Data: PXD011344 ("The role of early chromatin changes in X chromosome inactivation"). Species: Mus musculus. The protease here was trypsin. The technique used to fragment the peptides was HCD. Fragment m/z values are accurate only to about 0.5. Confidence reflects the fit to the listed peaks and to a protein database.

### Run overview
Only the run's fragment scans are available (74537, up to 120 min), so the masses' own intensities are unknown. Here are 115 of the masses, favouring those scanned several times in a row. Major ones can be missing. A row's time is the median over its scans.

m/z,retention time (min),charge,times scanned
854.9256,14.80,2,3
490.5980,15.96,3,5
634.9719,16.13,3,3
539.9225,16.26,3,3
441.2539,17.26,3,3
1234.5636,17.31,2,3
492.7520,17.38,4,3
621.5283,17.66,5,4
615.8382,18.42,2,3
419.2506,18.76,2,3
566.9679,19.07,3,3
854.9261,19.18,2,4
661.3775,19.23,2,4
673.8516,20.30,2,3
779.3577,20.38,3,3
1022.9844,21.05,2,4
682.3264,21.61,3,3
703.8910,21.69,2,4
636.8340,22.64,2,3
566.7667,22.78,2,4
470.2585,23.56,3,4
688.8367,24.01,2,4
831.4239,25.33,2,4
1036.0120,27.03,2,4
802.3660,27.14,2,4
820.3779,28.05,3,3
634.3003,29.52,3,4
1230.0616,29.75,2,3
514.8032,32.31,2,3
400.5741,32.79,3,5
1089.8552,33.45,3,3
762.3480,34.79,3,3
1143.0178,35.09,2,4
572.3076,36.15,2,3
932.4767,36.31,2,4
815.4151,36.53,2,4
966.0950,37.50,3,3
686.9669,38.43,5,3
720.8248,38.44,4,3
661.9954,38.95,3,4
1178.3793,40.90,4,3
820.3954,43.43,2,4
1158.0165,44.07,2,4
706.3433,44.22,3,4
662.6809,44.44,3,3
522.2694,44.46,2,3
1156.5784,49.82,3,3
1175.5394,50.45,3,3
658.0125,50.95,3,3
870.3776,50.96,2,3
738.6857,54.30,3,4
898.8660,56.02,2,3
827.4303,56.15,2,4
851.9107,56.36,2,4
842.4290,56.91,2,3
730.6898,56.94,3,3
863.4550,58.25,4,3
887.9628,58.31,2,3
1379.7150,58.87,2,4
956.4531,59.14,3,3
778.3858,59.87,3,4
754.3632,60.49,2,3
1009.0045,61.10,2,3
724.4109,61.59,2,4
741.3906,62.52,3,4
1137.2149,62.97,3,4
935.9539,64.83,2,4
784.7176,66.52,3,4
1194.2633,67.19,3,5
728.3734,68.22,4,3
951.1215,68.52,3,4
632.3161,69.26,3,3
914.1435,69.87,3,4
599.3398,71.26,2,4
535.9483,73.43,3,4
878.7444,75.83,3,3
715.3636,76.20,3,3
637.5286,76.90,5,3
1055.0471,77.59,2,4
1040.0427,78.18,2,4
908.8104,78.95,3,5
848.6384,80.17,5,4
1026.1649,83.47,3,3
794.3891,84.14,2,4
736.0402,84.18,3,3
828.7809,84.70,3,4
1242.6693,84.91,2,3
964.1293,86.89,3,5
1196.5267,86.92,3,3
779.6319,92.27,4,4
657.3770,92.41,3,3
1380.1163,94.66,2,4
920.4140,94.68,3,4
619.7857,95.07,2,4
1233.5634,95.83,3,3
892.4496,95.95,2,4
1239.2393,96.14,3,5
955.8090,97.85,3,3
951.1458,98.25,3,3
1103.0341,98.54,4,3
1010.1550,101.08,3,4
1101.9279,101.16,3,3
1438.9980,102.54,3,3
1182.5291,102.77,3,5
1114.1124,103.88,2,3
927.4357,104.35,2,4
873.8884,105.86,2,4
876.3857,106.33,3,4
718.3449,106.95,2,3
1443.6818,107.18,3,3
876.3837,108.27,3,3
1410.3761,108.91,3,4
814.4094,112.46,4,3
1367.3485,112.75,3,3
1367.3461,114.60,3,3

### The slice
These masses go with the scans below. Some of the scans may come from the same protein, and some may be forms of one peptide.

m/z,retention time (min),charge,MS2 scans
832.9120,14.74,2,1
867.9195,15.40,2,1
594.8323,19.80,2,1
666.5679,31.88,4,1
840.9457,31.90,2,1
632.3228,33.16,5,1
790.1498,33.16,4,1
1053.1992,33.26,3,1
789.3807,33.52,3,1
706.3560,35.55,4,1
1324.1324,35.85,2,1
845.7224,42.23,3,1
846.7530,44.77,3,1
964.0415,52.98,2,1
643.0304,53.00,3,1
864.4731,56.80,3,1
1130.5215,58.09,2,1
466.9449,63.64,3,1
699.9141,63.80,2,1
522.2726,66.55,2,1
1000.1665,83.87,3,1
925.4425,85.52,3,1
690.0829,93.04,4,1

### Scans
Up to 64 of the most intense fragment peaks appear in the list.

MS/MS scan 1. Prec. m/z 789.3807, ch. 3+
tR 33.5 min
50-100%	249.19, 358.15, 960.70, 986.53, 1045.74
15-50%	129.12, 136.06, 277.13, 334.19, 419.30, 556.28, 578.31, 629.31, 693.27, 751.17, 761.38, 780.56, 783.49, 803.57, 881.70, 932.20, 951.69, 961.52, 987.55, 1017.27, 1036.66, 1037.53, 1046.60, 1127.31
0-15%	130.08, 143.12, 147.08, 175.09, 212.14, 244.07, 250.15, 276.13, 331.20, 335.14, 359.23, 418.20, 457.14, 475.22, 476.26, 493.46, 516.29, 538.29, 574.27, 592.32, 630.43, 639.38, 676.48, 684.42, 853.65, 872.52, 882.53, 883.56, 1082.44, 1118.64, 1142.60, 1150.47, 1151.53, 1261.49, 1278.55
Possible peptides:
  LYGLGTGVAQKQNEDVDCAQEK (99%)
Assigned peaks:
129.12: y1-H2O
136.06: imm(Y)
147.08: y1
249.19: a2
276.13: y2
277.13: b2
334.19: b3
419.30: a4
475.22: y4
578.31: y5
693.27: y6
761.38: b8
783.49: parent-H2O^3+
803.57: y14^2+
872.52: y16-H2O^2+
881.70: y16^2+
932.20: y17^2+
960.70: y18^2+
1017.27: y19^2+
1036.66: y20-H2O^2+ or y9
1045.74: y20^2+
1127.31: y21^2+
1150.47: y10
1151.53: y10 isotope
1261.49: y11-NH3
1278.55: y11

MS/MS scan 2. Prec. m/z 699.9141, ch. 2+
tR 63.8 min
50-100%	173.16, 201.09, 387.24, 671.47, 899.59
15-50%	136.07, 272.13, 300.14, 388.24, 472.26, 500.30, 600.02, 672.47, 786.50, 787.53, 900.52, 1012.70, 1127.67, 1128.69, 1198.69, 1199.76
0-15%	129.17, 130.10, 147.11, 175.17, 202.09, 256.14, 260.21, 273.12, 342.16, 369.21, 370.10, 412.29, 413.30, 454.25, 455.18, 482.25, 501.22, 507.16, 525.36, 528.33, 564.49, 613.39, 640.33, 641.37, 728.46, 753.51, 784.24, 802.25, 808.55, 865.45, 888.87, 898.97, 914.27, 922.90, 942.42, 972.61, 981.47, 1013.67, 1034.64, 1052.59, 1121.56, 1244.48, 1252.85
Possible peptides:
  SLADILDPSVKIK (99%)
Assigned peaks:
129.17: y1-H2O
147.11: y1
173.16: a2
201.09: b2
260.21: y2
272.13: b3
369.21: b4-H2O
387.24: b4
472.26: a5
482.25: b5-H2O
500.30: b5
501.22: b5 isotope
507.16: y9^2+
564.49: y10^2+
600.02: y11^2+
613.39: b6
671.47: y6
672.47: y6 isotope
728.46: b7
786.50: y7
787.53: y7 isotope
899.59: y8
900.52: y8 isotope
1012.70: y9
1013.67: y9 isotope
1121.56: b11-H2O
1127.67: y10
1128.69: y10 isotope
1198.69: y11
1199.76: y11 isotope
1252.85: b12

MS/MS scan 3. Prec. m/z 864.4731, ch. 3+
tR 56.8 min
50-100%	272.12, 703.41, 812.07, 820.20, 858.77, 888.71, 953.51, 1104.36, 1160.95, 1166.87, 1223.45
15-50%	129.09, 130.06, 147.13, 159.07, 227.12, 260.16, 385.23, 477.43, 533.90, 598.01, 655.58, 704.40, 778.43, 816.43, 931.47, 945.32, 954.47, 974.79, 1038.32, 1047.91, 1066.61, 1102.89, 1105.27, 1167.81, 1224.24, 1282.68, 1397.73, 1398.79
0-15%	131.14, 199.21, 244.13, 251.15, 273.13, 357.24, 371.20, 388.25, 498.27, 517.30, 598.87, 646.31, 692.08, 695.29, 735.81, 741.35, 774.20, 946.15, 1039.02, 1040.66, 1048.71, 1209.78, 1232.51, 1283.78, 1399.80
Possible peptides:
  SALIIEQRELEDKIHLGEEQLK (99%)
Assigned peaks:
129.09: y1-H2O
147.13: y1
159.07: b2
244.13: a3
260.16: y2
272.12: b3
357.24: a4
371.20: y3-NH3
385.23: b4
388.25: y3
477.43: y8^2+
498.27: b5
517.30: y4
533.90: y9^2+
598.01: y10^2+
646.31: y5
655.58: y11^2+
703.41: y6
704.40: y6 isotope
774.20: y19^3+
778.43: b20^3+
812.07: y20^3+
816.43: y7
820.20: b14^2+
858.77: parent-H2O^3+
888.71: b15^2+
945.32: b16^2+
953.51: y8
954.47: y8 isotope
1038.32: b18^2+
1039.02: y17-NH3^2+ or y17-H2O^2+
1040.66: b9
1047.91: y17^2+
1066.61: y9
1102.89: b19^2+
1104.36: y18^2+
1160.95: y19^2+
1166.87: b20^2+
1223.45: b21^2+
1282.68: b11
1283.78: b11 isotope
1397.73: b12
1398.79: b12 isotope

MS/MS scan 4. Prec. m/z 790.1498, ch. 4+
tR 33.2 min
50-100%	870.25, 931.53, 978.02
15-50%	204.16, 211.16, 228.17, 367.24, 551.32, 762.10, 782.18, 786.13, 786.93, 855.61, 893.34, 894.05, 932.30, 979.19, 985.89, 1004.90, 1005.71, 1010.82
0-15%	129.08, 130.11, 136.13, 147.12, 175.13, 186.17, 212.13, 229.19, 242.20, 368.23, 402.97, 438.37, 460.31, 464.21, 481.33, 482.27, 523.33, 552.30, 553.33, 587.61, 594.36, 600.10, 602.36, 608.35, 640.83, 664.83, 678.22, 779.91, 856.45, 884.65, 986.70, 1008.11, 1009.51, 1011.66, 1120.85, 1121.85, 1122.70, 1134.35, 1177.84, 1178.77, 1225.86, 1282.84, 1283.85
Possible peptides:
  ARPPEPRPPSTPAPPVRDSCSSPPSLNYGK (99%)
Assigned peaks:
129.08: y1-H2O
136.13: imm(Y)
147.12: y1
186.17: y2-H2O
204.16: y2
211.16: b2-NH3
228.17: b2
367.24: y3
368.23: y3 isotope
402.97: b7^2+
438.37: y8^2+
464.21: y4-NH3
481.33: y4
482.27: y4 isotope
523.33: a5
551.32: b5
552.30: b5 isotope
594.36: y5
678.22: b13^2+ or y13^2+
762.10: b22^3+
855.61: b25^3+
870.25: y25^3+
931.53: b27^3+
1004.90: b29^3+
1177.84: y23^2+
1282.84: b25^2+

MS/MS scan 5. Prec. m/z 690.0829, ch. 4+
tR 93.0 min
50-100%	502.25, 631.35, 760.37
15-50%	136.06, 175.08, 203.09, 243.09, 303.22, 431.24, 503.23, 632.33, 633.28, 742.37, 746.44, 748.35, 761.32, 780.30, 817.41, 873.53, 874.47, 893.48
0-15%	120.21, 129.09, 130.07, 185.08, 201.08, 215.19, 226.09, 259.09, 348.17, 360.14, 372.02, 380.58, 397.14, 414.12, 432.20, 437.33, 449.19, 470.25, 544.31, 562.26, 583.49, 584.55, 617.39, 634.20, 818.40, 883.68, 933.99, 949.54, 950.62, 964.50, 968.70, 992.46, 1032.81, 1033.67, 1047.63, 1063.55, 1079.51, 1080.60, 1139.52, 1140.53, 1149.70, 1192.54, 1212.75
Possible peptides:
  TTMDLMEGIFPKDEYLLEEAQQR (99%)
Assigned peaks:
120.21: imm(F)
136.06: imm(Y)
175.08: y1
185.08: b2-H2O
203.09: b2
303.22: y2
414.12: y3-NH3
431.24: y3
432.20: y3 isotope
437.33: y7^2+
449.19: b4
502.25: y4
503.23: y4 isotope
544.31: b5-H2O
562.26: b5
631.35: y5
632.33: y5 isotope
742.37: y6-H2O
760.37: y6
761.32: y6 isotope
873.53: y7
874.47: y7 isotope
883.68: y14^2+
933.99: b16-H2O^2+
964.50: a9
968.70: y16^2+
992.46: b9
1139.52: b10
1140.53: b10 isotope
1149.70: y9
1212.75: y20^2+

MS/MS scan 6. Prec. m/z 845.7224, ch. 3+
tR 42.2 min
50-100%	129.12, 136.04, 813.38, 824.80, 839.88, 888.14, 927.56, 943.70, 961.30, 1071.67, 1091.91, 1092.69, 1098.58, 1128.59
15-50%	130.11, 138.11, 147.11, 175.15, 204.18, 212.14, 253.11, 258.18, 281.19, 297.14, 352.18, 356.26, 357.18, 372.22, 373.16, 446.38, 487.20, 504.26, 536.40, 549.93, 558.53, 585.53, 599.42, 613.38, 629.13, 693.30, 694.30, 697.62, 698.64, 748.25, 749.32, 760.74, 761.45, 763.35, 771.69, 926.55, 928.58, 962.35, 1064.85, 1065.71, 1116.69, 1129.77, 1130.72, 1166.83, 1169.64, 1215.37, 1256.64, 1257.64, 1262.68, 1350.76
Possible peptides:
  M(ox)KDLQEPEEYSAGDLDHDLSVK (99%)
Assigned peaks:
129.12: y1-H2O
136.04: imm(Y)
147.11: y1
253.11: b4^2+
258.18: b2-H2O
281.19: y5^2+
373.16: b3-H2O
446.38: y4
487.20: b4-NH3
504.26: b4
549.93: y10^2+ or b9-H2O^2+
585.53: y11^2+
629.13: y12^2+
697.62: b18^3+
698.64: y6
748.25: b13^2+
761.45: b6
813.38: y7
888.14: y16^2+
926.55: y8
1098.58: y10
1116.69: b9
1169.64: y11
1256.64: y12
1257.64: y12 isotope
1262.68: b10-NH3

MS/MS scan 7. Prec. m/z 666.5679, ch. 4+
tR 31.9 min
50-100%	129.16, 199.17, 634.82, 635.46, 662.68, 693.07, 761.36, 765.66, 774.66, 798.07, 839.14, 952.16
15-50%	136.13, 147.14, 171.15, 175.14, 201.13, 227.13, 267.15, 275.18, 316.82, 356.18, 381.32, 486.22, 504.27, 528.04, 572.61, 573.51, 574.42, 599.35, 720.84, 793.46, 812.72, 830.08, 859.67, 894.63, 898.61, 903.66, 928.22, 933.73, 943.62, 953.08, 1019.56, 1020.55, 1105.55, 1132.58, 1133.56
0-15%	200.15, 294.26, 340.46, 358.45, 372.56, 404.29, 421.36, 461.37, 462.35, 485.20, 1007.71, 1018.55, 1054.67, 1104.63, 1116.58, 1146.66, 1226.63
Against scan 6, this peptide measures about 128.10 Da heavier. Recurring here: that scan's b4, b6, b9 and y1. Moved by the same mass, divided by the ion's charge: that scan's b4^2+ to 316.82 (b5^2+ here), y8 to 1054.67 (y9 here), y10 to 1226.63 (y11 here), y12^2+ to 693.07 (y13^2+ here), y16^2+ to 952.16 (y17^2+ here).
Possible peptides:
  M(ox)KDLQEPEEYSAGDLDHDLSVKK (99%)
Assigned peaks:
129.16: y1-H2O
136.13: imm(Y)
147.14: y1
275.18: y2
316.82: b5^2+
356.18: y3-H2O
381.32: b6^2+
461.37: y4
486.22: b4-H2O
504.27: b4
528.04: y9^2+
693.07: y13^2+
720.84: y19^3+
761.36: b6
774.66: y14^2+
839.14: y15^2+
894.63: y16-H2O^2+
903.66: y16^2+
952.16: y17^2+
1007.71: y18-H2O^2+
1054.67: y9
1116.58: b9
1226.63: y11

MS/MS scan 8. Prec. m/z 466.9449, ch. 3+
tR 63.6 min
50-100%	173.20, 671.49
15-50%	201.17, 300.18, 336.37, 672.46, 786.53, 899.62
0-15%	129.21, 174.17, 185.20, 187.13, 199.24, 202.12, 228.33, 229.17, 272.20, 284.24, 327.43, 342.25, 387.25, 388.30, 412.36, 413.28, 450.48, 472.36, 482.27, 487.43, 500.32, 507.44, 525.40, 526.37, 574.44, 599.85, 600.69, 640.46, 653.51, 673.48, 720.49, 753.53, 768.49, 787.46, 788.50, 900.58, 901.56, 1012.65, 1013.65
The same neutral mass as scan 2, at another charge and at about the same time. The peaks in common include that scan's b3, b4, b5, y6, y7, y8, y9 and y11^2+.
Possible peptides:
  SLADILDPSVKIK (99%)
Assigned peaks:
129.21: y1-H2O
173.20: a2
201.17: b2
272.20: b3
327.43: y6-H2O^2+
336.37: y6^2+
387.25: b4
388.30: y3
450.48: y8^2+
472.36: a5
482.27: b5-H2O
487.43: y4
500.32: b5
574.44: y5
599.85: y11^2+
653.51: y6-H2O
671.49: y6
672.46: y6 isotope
768.49: y7-H2O
786.53: y7
787.46: y7 isotope
899.62: y8
900.58: y8 isotope
1012.65: y9
1013.65: y9 isotope

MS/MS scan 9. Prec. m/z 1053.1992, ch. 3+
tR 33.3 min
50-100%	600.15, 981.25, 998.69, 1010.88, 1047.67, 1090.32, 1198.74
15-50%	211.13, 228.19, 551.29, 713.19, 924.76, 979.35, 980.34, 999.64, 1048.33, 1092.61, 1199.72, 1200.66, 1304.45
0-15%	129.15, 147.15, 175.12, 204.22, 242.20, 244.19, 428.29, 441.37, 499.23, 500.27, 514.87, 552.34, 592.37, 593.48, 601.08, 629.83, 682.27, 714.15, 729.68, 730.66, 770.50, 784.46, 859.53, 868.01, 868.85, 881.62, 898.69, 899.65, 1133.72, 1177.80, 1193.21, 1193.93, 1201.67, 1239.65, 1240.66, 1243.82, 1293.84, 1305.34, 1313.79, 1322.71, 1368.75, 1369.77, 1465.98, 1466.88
The same neutral mass as scan 4, at another charge and at about the same time. The peaks in common include that scan's b2, b5, y1, y2 and y23^2+.
Possible peptides:
  ARPPEPRPPSTPAPPVRDSCSSPPSLNYGK (85%)
Assigned peaks:
129.15: y1-H2O
147.15: y1
204.22: y2
211.13: b2-NH3
228.19: b2
551.29: b5
552.34: b5 isotope
998.69: b9
999.64: b9 isotope
1047.67: parent-H2O^3+
1177.80: y23^2+
1239.65: y12
1304.45: y25^2+
1368.75: y26^2+
1465.98: y28^2+

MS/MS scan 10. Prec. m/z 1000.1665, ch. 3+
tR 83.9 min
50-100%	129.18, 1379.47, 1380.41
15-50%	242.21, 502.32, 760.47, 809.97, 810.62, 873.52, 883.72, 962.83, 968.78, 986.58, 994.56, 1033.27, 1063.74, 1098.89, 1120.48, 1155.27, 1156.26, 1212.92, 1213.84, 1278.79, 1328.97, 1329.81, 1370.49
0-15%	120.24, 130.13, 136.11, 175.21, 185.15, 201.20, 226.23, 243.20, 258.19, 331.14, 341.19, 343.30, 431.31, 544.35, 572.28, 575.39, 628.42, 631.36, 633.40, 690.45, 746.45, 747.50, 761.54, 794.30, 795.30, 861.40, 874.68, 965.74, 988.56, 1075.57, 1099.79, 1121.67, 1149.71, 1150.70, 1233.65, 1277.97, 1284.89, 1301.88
Compared with scan 5, the neutral mass is about 241.18 Da heavier. Shared peaks include that scan's y4, y5, y6, y7, y9, y14^2+, y16^2+ and y20^2+. Shifted by that mass: that scan's b4 to 690.45 (b6 here), b9 to 1233.65 (b11 here).
Possible peptides:
  IKTTMDLMEGIFPKDEYLLEEAQQR (99%)
Assigned peaks:
120.24: imm(F)
136.11: imm(Y)
175.21: y1
242.21: b2
343.30: b3
431.31: y3
502.32: y4
575.39: b5
631.36: y5
690.45: b6
760.47: y6
809.97: y13^2+
861.40: b15^2+
873.52: y7
874.68: y7 isotope
883.72: y14^2+
962.83: y24^3+
968.78: y16^2+
986.58: y8
994.56: parent-H2O^3+
1033.27: y17^2+
1063.74: b18^2+ or b9
1098.89: y18^2+
1120.48: b10 or b19^2+
1149.71: y9
1150.70: y9 isotope
1155.27: y19^2+
1212.92: y20^2+
1233.65: b11
1277.97: y21^2+
1278.79: y10
1284.89: b22^2+
1328.97: y22^2+
1379.47: y23^2+

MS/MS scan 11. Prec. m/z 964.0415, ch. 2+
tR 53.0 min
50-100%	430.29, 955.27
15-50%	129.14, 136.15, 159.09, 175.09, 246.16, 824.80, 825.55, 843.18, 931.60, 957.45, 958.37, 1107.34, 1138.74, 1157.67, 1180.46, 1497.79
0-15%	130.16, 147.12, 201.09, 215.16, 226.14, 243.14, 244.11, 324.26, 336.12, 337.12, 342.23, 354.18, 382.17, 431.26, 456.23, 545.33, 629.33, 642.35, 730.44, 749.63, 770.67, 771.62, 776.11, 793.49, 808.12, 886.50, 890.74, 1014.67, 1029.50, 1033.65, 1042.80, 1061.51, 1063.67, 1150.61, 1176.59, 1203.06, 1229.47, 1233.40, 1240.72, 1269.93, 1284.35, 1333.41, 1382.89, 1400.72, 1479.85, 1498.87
Possible peptides:
  EIVGKDKSLADILDPSVK (99%)
Assigned peaks:
129.14: y1-H2O
147.12: y1
215.16: a2
226.14: b2-NH3
243.14: b2
246.16: y2
324.26: b3-H2O
342.23: b3
430.29: y4
431.26: y4 isotope
545.33: y5
642.35: b6
749.63: b14^2+
793.49: y15^2+
843.18: y16^2+
886.50: y8
955.27: parent-H2O^2+
957.45: y9
1157.67: y11
1400.72: y13
1479.85: b14-H2O
1497.79: b14
1498.87: b14 isotope

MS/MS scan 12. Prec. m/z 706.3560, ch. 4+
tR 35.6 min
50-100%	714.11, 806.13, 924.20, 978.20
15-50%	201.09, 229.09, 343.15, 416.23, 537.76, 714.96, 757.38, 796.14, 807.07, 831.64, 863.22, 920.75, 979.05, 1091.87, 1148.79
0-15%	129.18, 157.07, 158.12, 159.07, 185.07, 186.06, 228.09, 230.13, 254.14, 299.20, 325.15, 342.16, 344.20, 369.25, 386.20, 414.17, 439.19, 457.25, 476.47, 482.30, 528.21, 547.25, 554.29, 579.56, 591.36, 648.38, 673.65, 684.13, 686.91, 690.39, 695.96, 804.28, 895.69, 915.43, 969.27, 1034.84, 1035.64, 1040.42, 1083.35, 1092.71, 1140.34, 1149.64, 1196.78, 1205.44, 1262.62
Possible peptides:
  VENALNNLDDNPSPGDRQSLLEKQR (99%)
Assigned peaks:
157.07: y1-H2O
158.12: y1-NH3
201.09: a2
229.09: b2
325.15: b3-H2O
343.15: b3
386.20: a4
414.17: b4
476.47: y12^3+
537.76: y14^3+
579.56: y9^2+
714.11: y12^2+
757.38: y13^2+
806.13: y14^2+
863.22: y15^2+
920.75: y16^2+
969.27: y17-H2O^2+
978.20: y17^2+
1034.84: y18^2+
1091.87: y19^2+
1148.79: y20^2+
1205.44: y21^2+

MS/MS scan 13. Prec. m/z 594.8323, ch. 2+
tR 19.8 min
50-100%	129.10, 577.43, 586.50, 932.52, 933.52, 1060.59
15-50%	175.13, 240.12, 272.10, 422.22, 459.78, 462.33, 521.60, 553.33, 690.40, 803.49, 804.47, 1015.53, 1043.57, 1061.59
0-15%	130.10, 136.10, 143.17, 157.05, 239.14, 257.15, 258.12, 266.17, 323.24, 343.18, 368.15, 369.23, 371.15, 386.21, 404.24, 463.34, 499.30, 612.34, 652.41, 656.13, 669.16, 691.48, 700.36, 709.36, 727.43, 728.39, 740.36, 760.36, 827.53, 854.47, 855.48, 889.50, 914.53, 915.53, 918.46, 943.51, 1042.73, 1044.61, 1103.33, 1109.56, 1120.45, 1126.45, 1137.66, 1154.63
Possible peptides:
  KQELIDSISR (99%)
Assigned peaks:
157.05: y1-H2O
175.13: y1
239.14: b2-H2O
240.12: b2-NH3
257.15: b2
368.15: b3-H2O
369.23: b3-NH3
386.21: b3
462.33: y4
463.34: y4 isotope
499.30: b4
577.43: y5
612.34: b5
690.40: y6
691.48: y6 isotope
709.36: b6-H2O
727.43: b6
728.39: b6 isotope
803.49: y7
804.47: y7 isotope
914.53: y8-H2O
932.52: y8
933.52: y8 isotope
1043.57: y9-NH3
1044.61: y9-NH3 isotope
1060.59: y9
1061.59: y9 isotope

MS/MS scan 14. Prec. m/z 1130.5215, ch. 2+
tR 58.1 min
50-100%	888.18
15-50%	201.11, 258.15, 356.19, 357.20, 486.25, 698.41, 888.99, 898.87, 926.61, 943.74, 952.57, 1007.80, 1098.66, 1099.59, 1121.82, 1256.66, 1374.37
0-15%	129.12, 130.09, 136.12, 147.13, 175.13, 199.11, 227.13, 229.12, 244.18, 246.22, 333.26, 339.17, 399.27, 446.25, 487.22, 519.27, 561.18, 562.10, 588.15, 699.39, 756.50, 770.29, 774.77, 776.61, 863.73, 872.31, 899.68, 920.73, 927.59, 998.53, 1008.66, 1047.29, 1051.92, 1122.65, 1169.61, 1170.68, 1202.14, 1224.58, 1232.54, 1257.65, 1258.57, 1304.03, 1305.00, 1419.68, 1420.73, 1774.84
Relative to scan 6, this peptide measures about 275.12 Da lighter. Recurring here: scan 6's y1, y4, y6, y8, y10, y11, y12 and y16^2+. Moved by the same mass: scan 6's b4 to 229.12 (b2 here), b6 to 486.25 (b4 here).
Possible peptides:
  DLQEPEEYSAGDLDHDLSVK (99%)
Assigned peaks:
129.12: y1-H2O
136.12: imm(Y)
147.13: y1
201.11: a2
229.12: b2
246.22: y2
333.26: y3
339.17: b3-H2O
357.20: b3
446.25: y4
486.25: b4
487.22: b4 isotope
698.41: y6
699.39: y6 isotope
774.77: y14^2+
888.18: y16^2+
926.61: y8
927.59: y8 isotope
952.57: y17^2+
1098.66: y10
1099.59: y10 isotope
1121.82: parent-H2O^2+
1169.61: y11
1170.68: y11 isotope
1256.66: y12
1257.65: y12 isotope
1419.68: y13
1420.73: y13 isotope
1774.84: y16

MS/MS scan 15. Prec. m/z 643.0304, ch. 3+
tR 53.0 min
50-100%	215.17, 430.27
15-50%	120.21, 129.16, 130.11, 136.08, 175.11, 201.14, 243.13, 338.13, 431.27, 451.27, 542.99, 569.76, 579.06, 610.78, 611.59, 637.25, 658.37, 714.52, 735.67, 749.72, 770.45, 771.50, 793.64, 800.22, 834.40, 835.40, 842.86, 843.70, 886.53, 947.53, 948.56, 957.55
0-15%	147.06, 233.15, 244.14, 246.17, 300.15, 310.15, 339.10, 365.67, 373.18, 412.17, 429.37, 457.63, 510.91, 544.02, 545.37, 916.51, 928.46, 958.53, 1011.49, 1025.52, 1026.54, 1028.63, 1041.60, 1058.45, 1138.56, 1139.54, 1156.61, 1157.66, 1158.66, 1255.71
The same neutral mass as scan 11, at another charge and at about the same time. Recurring here: that scan's y1, y2, y4, y5, y8, y9, y15^2+ and y16^2+.
Possible peptides:
  EIVGKDKSLADILDPSVK (99%)
Assigned peaks:
129.16: y1-H2O
147.06: y1
215.17: a2
243.13: b2
246.17: y2
412.17: y4-H2O
429.37: b8^2+ or y12^3+
430.27: y4
431.27: y4 isotope
545.37: y5
579.06: b11^2+
637.25: parent-H2O^3+
658.37: y6
749.72: b14^2+
770.45: b7
771.50: y7
793.64: y15^2+
842.86: y16^2+
886.53: y8
957.55: y9
958.53: y9 isotope
1041.60: b10
1138.56: b11-H2O
1156.61: b11

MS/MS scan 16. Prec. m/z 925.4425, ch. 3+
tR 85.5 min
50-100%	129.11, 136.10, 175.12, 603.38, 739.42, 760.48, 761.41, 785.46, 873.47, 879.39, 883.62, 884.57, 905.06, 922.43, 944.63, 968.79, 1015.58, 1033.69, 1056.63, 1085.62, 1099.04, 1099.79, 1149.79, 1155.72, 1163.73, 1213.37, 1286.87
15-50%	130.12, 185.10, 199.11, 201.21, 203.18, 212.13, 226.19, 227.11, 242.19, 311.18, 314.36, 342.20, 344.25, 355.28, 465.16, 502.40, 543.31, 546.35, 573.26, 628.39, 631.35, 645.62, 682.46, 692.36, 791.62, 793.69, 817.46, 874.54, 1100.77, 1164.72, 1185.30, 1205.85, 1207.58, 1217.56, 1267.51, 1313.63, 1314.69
Possible peptides:
  TTM(ox)DLMEGIFPKDEYLLEEAQQR via the M+1 peak (80%)
  TTMDLM(ox)EGIFPKDEYLLEEAQQR via the M+1 peak (20%)
Too few site-determining ions to place the modification firmly.
Assigned peaks (best match):
136.10: imm(Y)
175.12: y1
203.18: b2
355.28: b6^2+
465.16: b4
502.40: y4
631.35: y5
760.48: y6
873.47: y7
874.54: y7 isotope
883.62: y14^2+
968.79: y16^2+
1149.79: y9

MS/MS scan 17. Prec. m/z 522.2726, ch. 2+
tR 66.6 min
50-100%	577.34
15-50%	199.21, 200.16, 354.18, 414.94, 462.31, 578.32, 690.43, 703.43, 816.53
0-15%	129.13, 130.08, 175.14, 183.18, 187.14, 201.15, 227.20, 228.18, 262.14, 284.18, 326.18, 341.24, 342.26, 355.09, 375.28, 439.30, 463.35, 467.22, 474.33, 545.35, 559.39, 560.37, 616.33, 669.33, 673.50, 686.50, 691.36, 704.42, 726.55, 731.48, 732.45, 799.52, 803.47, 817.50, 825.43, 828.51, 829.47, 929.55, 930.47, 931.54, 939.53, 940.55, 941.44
Compared with scan 13, the neutral mass is about 145.12 Da lighter. Shared peaks include that scan's y1, y4, y5, y6 and y7. Moved by the same mass: that scan's b4 to 354.18 (b3 here), b5 to 467.22 (b4 here).
Possible peptides:
  (pyro)-QELIDSISR (99%)
Assigned peaks:
175.14: y1
262.14: y2
326.18: a3
354.18: b3
355.09: b3 isotope
375.28: y3
439.30: a4
462.31: y4
463.35: y4 isotope
467.22: b4
559.39: y5-H2O
577.34: y5
578.32: y5 isotope
669.33: b6
690.43: y6
691.36: y6 isotope
803.47: y7

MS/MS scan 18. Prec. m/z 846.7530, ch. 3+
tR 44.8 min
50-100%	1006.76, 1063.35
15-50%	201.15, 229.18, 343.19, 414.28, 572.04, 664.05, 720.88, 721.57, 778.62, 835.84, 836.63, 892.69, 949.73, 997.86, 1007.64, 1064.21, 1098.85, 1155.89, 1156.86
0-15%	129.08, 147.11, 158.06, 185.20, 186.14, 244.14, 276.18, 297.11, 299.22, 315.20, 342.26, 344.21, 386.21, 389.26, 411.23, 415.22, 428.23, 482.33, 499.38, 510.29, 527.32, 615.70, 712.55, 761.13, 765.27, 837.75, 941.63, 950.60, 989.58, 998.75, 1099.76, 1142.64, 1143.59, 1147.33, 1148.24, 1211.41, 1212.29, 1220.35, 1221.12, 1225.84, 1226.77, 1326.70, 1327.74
Relative to scan 12, this peptide measures about 284.16 Da lighter. Recurring here: scan 12's b2, b3 and b4. Moved by the same mass, divided by the ion's charge: that scan's y12^2+ to 572.04 (y10^2+ here), y14^2+ to 664.05 (y12^2+ here), y15^2+ to 720.88 (y13^2+ here), y16^2+ to 778.62 (y14^2+ here), y17^2+ to 835.84 (y15^2+ here).
Possible peptides:
  VENALNNLDDNPSPGDRQSLLEK (99%)
Assigned peaks:
129.08: y1-H2O
147.11: y1
201.15: a2
229.18: b2
276.18: y2
315.20: a3
343.19: b3
389.26: y3
414.28: b4
415.22: b4 isotope
499.38: a5
510.29: b5-NH3
527.32: b5
572.04: y10^2+
664.05: y12^2+
720.88: y13^2+
778.62: y14^2+
835.84: y15^2+
892.69: y16^2+
949.73: y17^2+
1006.76: y18^2+
1063.35: y19^2+
1098.85: y20^2+
1142.64: y10
1143.59: y10 isotope
1155.89: y21^2+
1220.35: y22^2+
1326.70: y12
1327.74: y12 isotope

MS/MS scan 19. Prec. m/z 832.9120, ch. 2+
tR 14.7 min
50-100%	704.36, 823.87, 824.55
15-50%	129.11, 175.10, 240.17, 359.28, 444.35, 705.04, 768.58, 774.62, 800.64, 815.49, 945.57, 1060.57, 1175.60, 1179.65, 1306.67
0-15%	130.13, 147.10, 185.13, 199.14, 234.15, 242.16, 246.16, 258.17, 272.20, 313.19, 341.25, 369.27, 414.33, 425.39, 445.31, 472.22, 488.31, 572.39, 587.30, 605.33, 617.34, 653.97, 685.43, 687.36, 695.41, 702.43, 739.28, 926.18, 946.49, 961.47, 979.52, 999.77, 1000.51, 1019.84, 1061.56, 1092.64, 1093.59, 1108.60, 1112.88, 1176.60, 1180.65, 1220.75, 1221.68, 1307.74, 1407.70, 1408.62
Possible peptides:
  EKTMDDLKSEELAR (99%)
Assigned peaks:
175.10: y1
240.17: b2-H2O
246.16: y2
258.17: b2
359.28: y3 or b3
472.22: b4-H2O
488.31: y4
587.30: b5-H2O
605.33: b5
617.34: y5
653.97: y11^2+ or b11^2+
687.36: y6-NH3
695.41: y12-H2O^2+
702.43: b6-H2O
704.36: y6
768.58: y13^2+
815.49: y7-NH3
823.87: parent-H2O^2+
945.57: y8
946.49: y8 isotope
961.47: b8
1060.57: y9
1061.56: y9 isotope
1175.60: y10
1176.60: y10 isotope
1306.67: y11
1307.74: y11 isotope
1407.70: y12
1408.62: y12 isotope

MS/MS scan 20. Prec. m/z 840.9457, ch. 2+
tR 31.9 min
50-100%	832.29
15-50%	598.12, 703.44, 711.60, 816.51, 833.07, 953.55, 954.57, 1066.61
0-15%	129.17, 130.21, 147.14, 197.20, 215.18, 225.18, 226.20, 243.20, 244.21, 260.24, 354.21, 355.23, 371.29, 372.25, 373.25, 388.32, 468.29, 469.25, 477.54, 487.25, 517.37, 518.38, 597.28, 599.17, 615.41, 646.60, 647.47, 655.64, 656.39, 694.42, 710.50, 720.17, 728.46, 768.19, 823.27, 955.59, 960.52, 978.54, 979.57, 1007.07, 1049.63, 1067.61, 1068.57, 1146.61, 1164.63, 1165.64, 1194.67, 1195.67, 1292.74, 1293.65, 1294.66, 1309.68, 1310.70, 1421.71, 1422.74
Compared with scan 3, this peptide measures about 910.52 Da lighter. Shared peaks include that scan's y4, y6, y7, y8, y8^2+, y9, y10^2+ and y11^2+. Moved by the same mass: that scan's b11 to 372.25 (b3 here), b12 to 487.25 (b4 here).
Possible peptides:
  ELEDKIHLGEEQLK (99%)
Assigned peaks:
129.17: y1-H2O
147.14: y1
215.18: a2
225.18: b2-H2O
260.24: y2
354.21: b3-H2O
371.29: y3-NH3
372.25: b3
388.32: y3
469.25: b4-H2O
477.54: y8^2+
487.25: b4
517.37: y4
518.38: y4 isotope
597.28: b5-H2O
598.12: y10^2+
615.41: b5
655.64: y11^2+
703.44: y6
710.50: b6-H2O
720.17: y12^2+
728.46: b6
816.51: y7
832.29: parent-H2O^2+
953.55: y8
954.57: y8 isotope
960.52: b8-H2O
978.54: b8
979.57: b8 isotope
1049.63: y9-NH3
1066.61: y9
1067.61: y9 isotope
1146.61: b10-H2O
1164.63: b10
1165.64: b10 isotope
1194.67: y10
1292.74: y11-NH3
1293.65: b11
1294.66: b11 isotope
1309.68: y11
1310.70: y11 isotope
1421.71: b12
1422.74: b12 isotope

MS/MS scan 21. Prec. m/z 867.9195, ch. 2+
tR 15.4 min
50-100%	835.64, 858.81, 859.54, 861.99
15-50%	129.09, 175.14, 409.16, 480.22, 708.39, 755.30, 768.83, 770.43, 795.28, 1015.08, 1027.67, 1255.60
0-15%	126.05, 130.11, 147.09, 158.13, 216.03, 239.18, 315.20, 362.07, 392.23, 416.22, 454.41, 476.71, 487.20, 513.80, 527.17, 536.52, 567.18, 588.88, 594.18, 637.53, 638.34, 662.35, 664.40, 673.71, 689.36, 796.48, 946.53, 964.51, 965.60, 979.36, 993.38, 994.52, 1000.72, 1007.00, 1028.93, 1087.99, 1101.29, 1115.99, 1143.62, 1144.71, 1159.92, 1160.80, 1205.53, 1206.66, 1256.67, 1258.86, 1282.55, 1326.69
Possible peptides:
  FCVYTRQEVEAPHR (90%)
Assigned peaks:
158.13: y1-NH3
175.14: y1
392.23: y3-NH3
409.16: y3
480.22: y4
708.39: y6
770.43: b6
858.81: parent-H2O^2+
965.60: y8
1027.67: b8
1205.53: y10-NH3
1255.60: b10
1256.67: b10 isotope
1326.69: b11

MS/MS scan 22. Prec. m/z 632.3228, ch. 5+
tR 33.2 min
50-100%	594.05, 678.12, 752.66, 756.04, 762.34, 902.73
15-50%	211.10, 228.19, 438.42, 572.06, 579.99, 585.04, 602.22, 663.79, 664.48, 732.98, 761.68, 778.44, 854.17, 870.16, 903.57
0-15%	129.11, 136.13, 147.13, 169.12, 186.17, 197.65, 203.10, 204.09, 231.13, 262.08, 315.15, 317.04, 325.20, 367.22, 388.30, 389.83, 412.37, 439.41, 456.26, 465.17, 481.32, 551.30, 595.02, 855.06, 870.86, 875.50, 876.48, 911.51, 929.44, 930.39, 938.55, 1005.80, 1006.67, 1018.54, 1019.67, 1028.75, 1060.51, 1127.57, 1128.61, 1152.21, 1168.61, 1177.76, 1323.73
The same neutral mass as scan 9, at another charge and at about the same time. Recurring here: scan 9's b2, b5, y1 and y2.
Possible peptides:
  ARPPEPRPPSTPAPPVRDSCSSPPSLNYGK (99%)
Assigned peaks:
129.11: y1-H2O
136.13: imm(Y)
147.13: y1
186.17: y2-H2O
204.09: y2
211.10: b2-NH3
228.19: b2
325.20: b3
367.22: y3
389.83: y7^2+
438.42: y8^2+
481.32: y4
551.30: b5
585.04: b11-H2O^2+
594.05: b11^2+
602.22: y17^3+ or b17^3+
678.12: b13^2+ or y13^2+
732.98: b21^3+
756.04: y14^2+
761.68: b22^3+
778.44: y7
854.17: y16^2+
870.16: y25^3+
875.50: y8
876.48: y8 isotope
902.73: b17^2+ or y17^2+
929.44: y18-NH3^2+ or y18-H2O^2+
1168.61: b11-H2O

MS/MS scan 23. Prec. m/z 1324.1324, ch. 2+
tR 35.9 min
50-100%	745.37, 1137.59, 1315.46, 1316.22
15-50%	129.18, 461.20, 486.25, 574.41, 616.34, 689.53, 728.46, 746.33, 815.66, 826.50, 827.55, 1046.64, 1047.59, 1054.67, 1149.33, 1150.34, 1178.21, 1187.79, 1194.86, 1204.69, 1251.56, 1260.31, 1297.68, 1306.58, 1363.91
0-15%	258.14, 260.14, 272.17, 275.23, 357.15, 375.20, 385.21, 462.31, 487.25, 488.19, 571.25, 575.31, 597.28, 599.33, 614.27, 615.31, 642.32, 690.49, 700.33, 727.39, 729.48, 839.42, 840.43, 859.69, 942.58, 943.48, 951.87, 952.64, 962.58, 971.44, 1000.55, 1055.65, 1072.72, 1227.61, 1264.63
Relative to scan 7, this peptide measures about 15.99 Da lighter. The peaks in common include that scan's y2, y4, y9 and y17^2+. Moved by the same mass: that scan's b4 to 488.19, b6 to 745.37.
Possible peptides:
  MKDLQEPEEYSAGDLDHDLSVKK (99%)
Assigned peaks:
258.14: y2-NH3
260.14: b2
275.23: y2
357.15: b3-H2O
375.20: b3
461.20: y4
488.19: b4
574.41: y5
575.31: y5 isotope
599.33: b5-NH3
616.34: b5
689.53: y6
690.49: y6 isotope
727.39: b6-H2O
728.46: b6-NH3
729.48: b6-NH3 isotope
745.37: b6
746.33: b6 isotope
826.50: y7
827.55: y7 isotope
951.87: y17^2+
971.44: b8
1054.67: y9
1055.65: y9 isotope
1194.86: y21^2+
1251.56: b22^2+
1297.68: y12
1315.46: parent-H2O^2+

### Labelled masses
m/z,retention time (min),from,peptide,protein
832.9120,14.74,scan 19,EKTMDDLKSEELAR,Shroom2
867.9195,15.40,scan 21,FCVYTRQEVEAPHR,Shroom2
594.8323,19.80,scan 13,KQELIDSISR,Shroom2
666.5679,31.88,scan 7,M(ox)KDLQEPEEYSAGDLDHDLSVKK,Shroom2
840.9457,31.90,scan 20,ELEDKIHLGEEQLK,Shroom2
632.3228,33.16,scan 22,ARPPEPRPPSTPAPPVRDSCSSPPSLNYGK,Shroom2
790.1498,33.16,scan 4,ARPPEPRPPSTPAPPVRDSCSSPPSLNYGK,Shroom2
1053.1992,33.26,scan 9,ARPPEPRPPSTPAPPVRDSCSSPPSLNYGK,Shroom2
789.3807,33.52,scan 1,LYGLGTGVAQKQNEDVDCAQEK,Cnot8
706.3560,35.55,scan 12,VENALNNLDDNPSPGDRQSLLEKQR,Shroom2
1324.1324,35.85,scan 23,MKDLQEPEEYSAGDLDHDLSVKK,Shroom2
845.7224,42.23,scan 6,M(ox)KDLQEPEEYSAGDLDHDLSVK,Shroom2
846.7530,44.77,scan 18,VENALNNLDDNPSPGDRQSLLEK,Shroom2
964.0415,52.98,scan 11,EIVGKDKSLADILDPSVK,Shroom2
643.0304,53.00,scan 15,EIVGKDKSLADILDPSVK,Shroom2
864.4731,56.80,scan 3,SALIIEQRELEDKIHLGEEQLK,Shroom2
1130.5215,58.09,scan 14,DLQEPEEYSAGDLDHDLSVK,Shroom2
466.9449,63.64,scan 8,SLADILDPSVKIK,Shroom2
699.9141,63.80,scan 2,SLADILDPSVKIK,Shroom2
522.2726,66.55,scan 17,(pyro)-QELIDSISR,Shroom2
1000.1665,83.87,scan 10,IKTTMDLMEGIFPKDEYLLEEAQQR,Shroom2
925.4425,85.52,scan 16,TTM(ox)DLMEGIFPKDEYLLEEAQQR via the M+1 peak (site uncertain),Shroom2
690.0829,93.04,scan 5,TTMDLMEGIFPKDEYLLEEAQQR,Shroom2

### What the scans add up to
- Scans 2, 3, 4, 5, 6, 7, 8, 9, 10, 11, 12, 13, 14, 15, 16, 17, 18, 19, 20, 21, 22 and 23: 16 peptides of Protein Shroom2 (Shroom2, A2ALU4). These scans cover residues 1130-1173, 1176-1232, 1280-1311, 1377-1401 and 1448-1469 of its 1481 residues.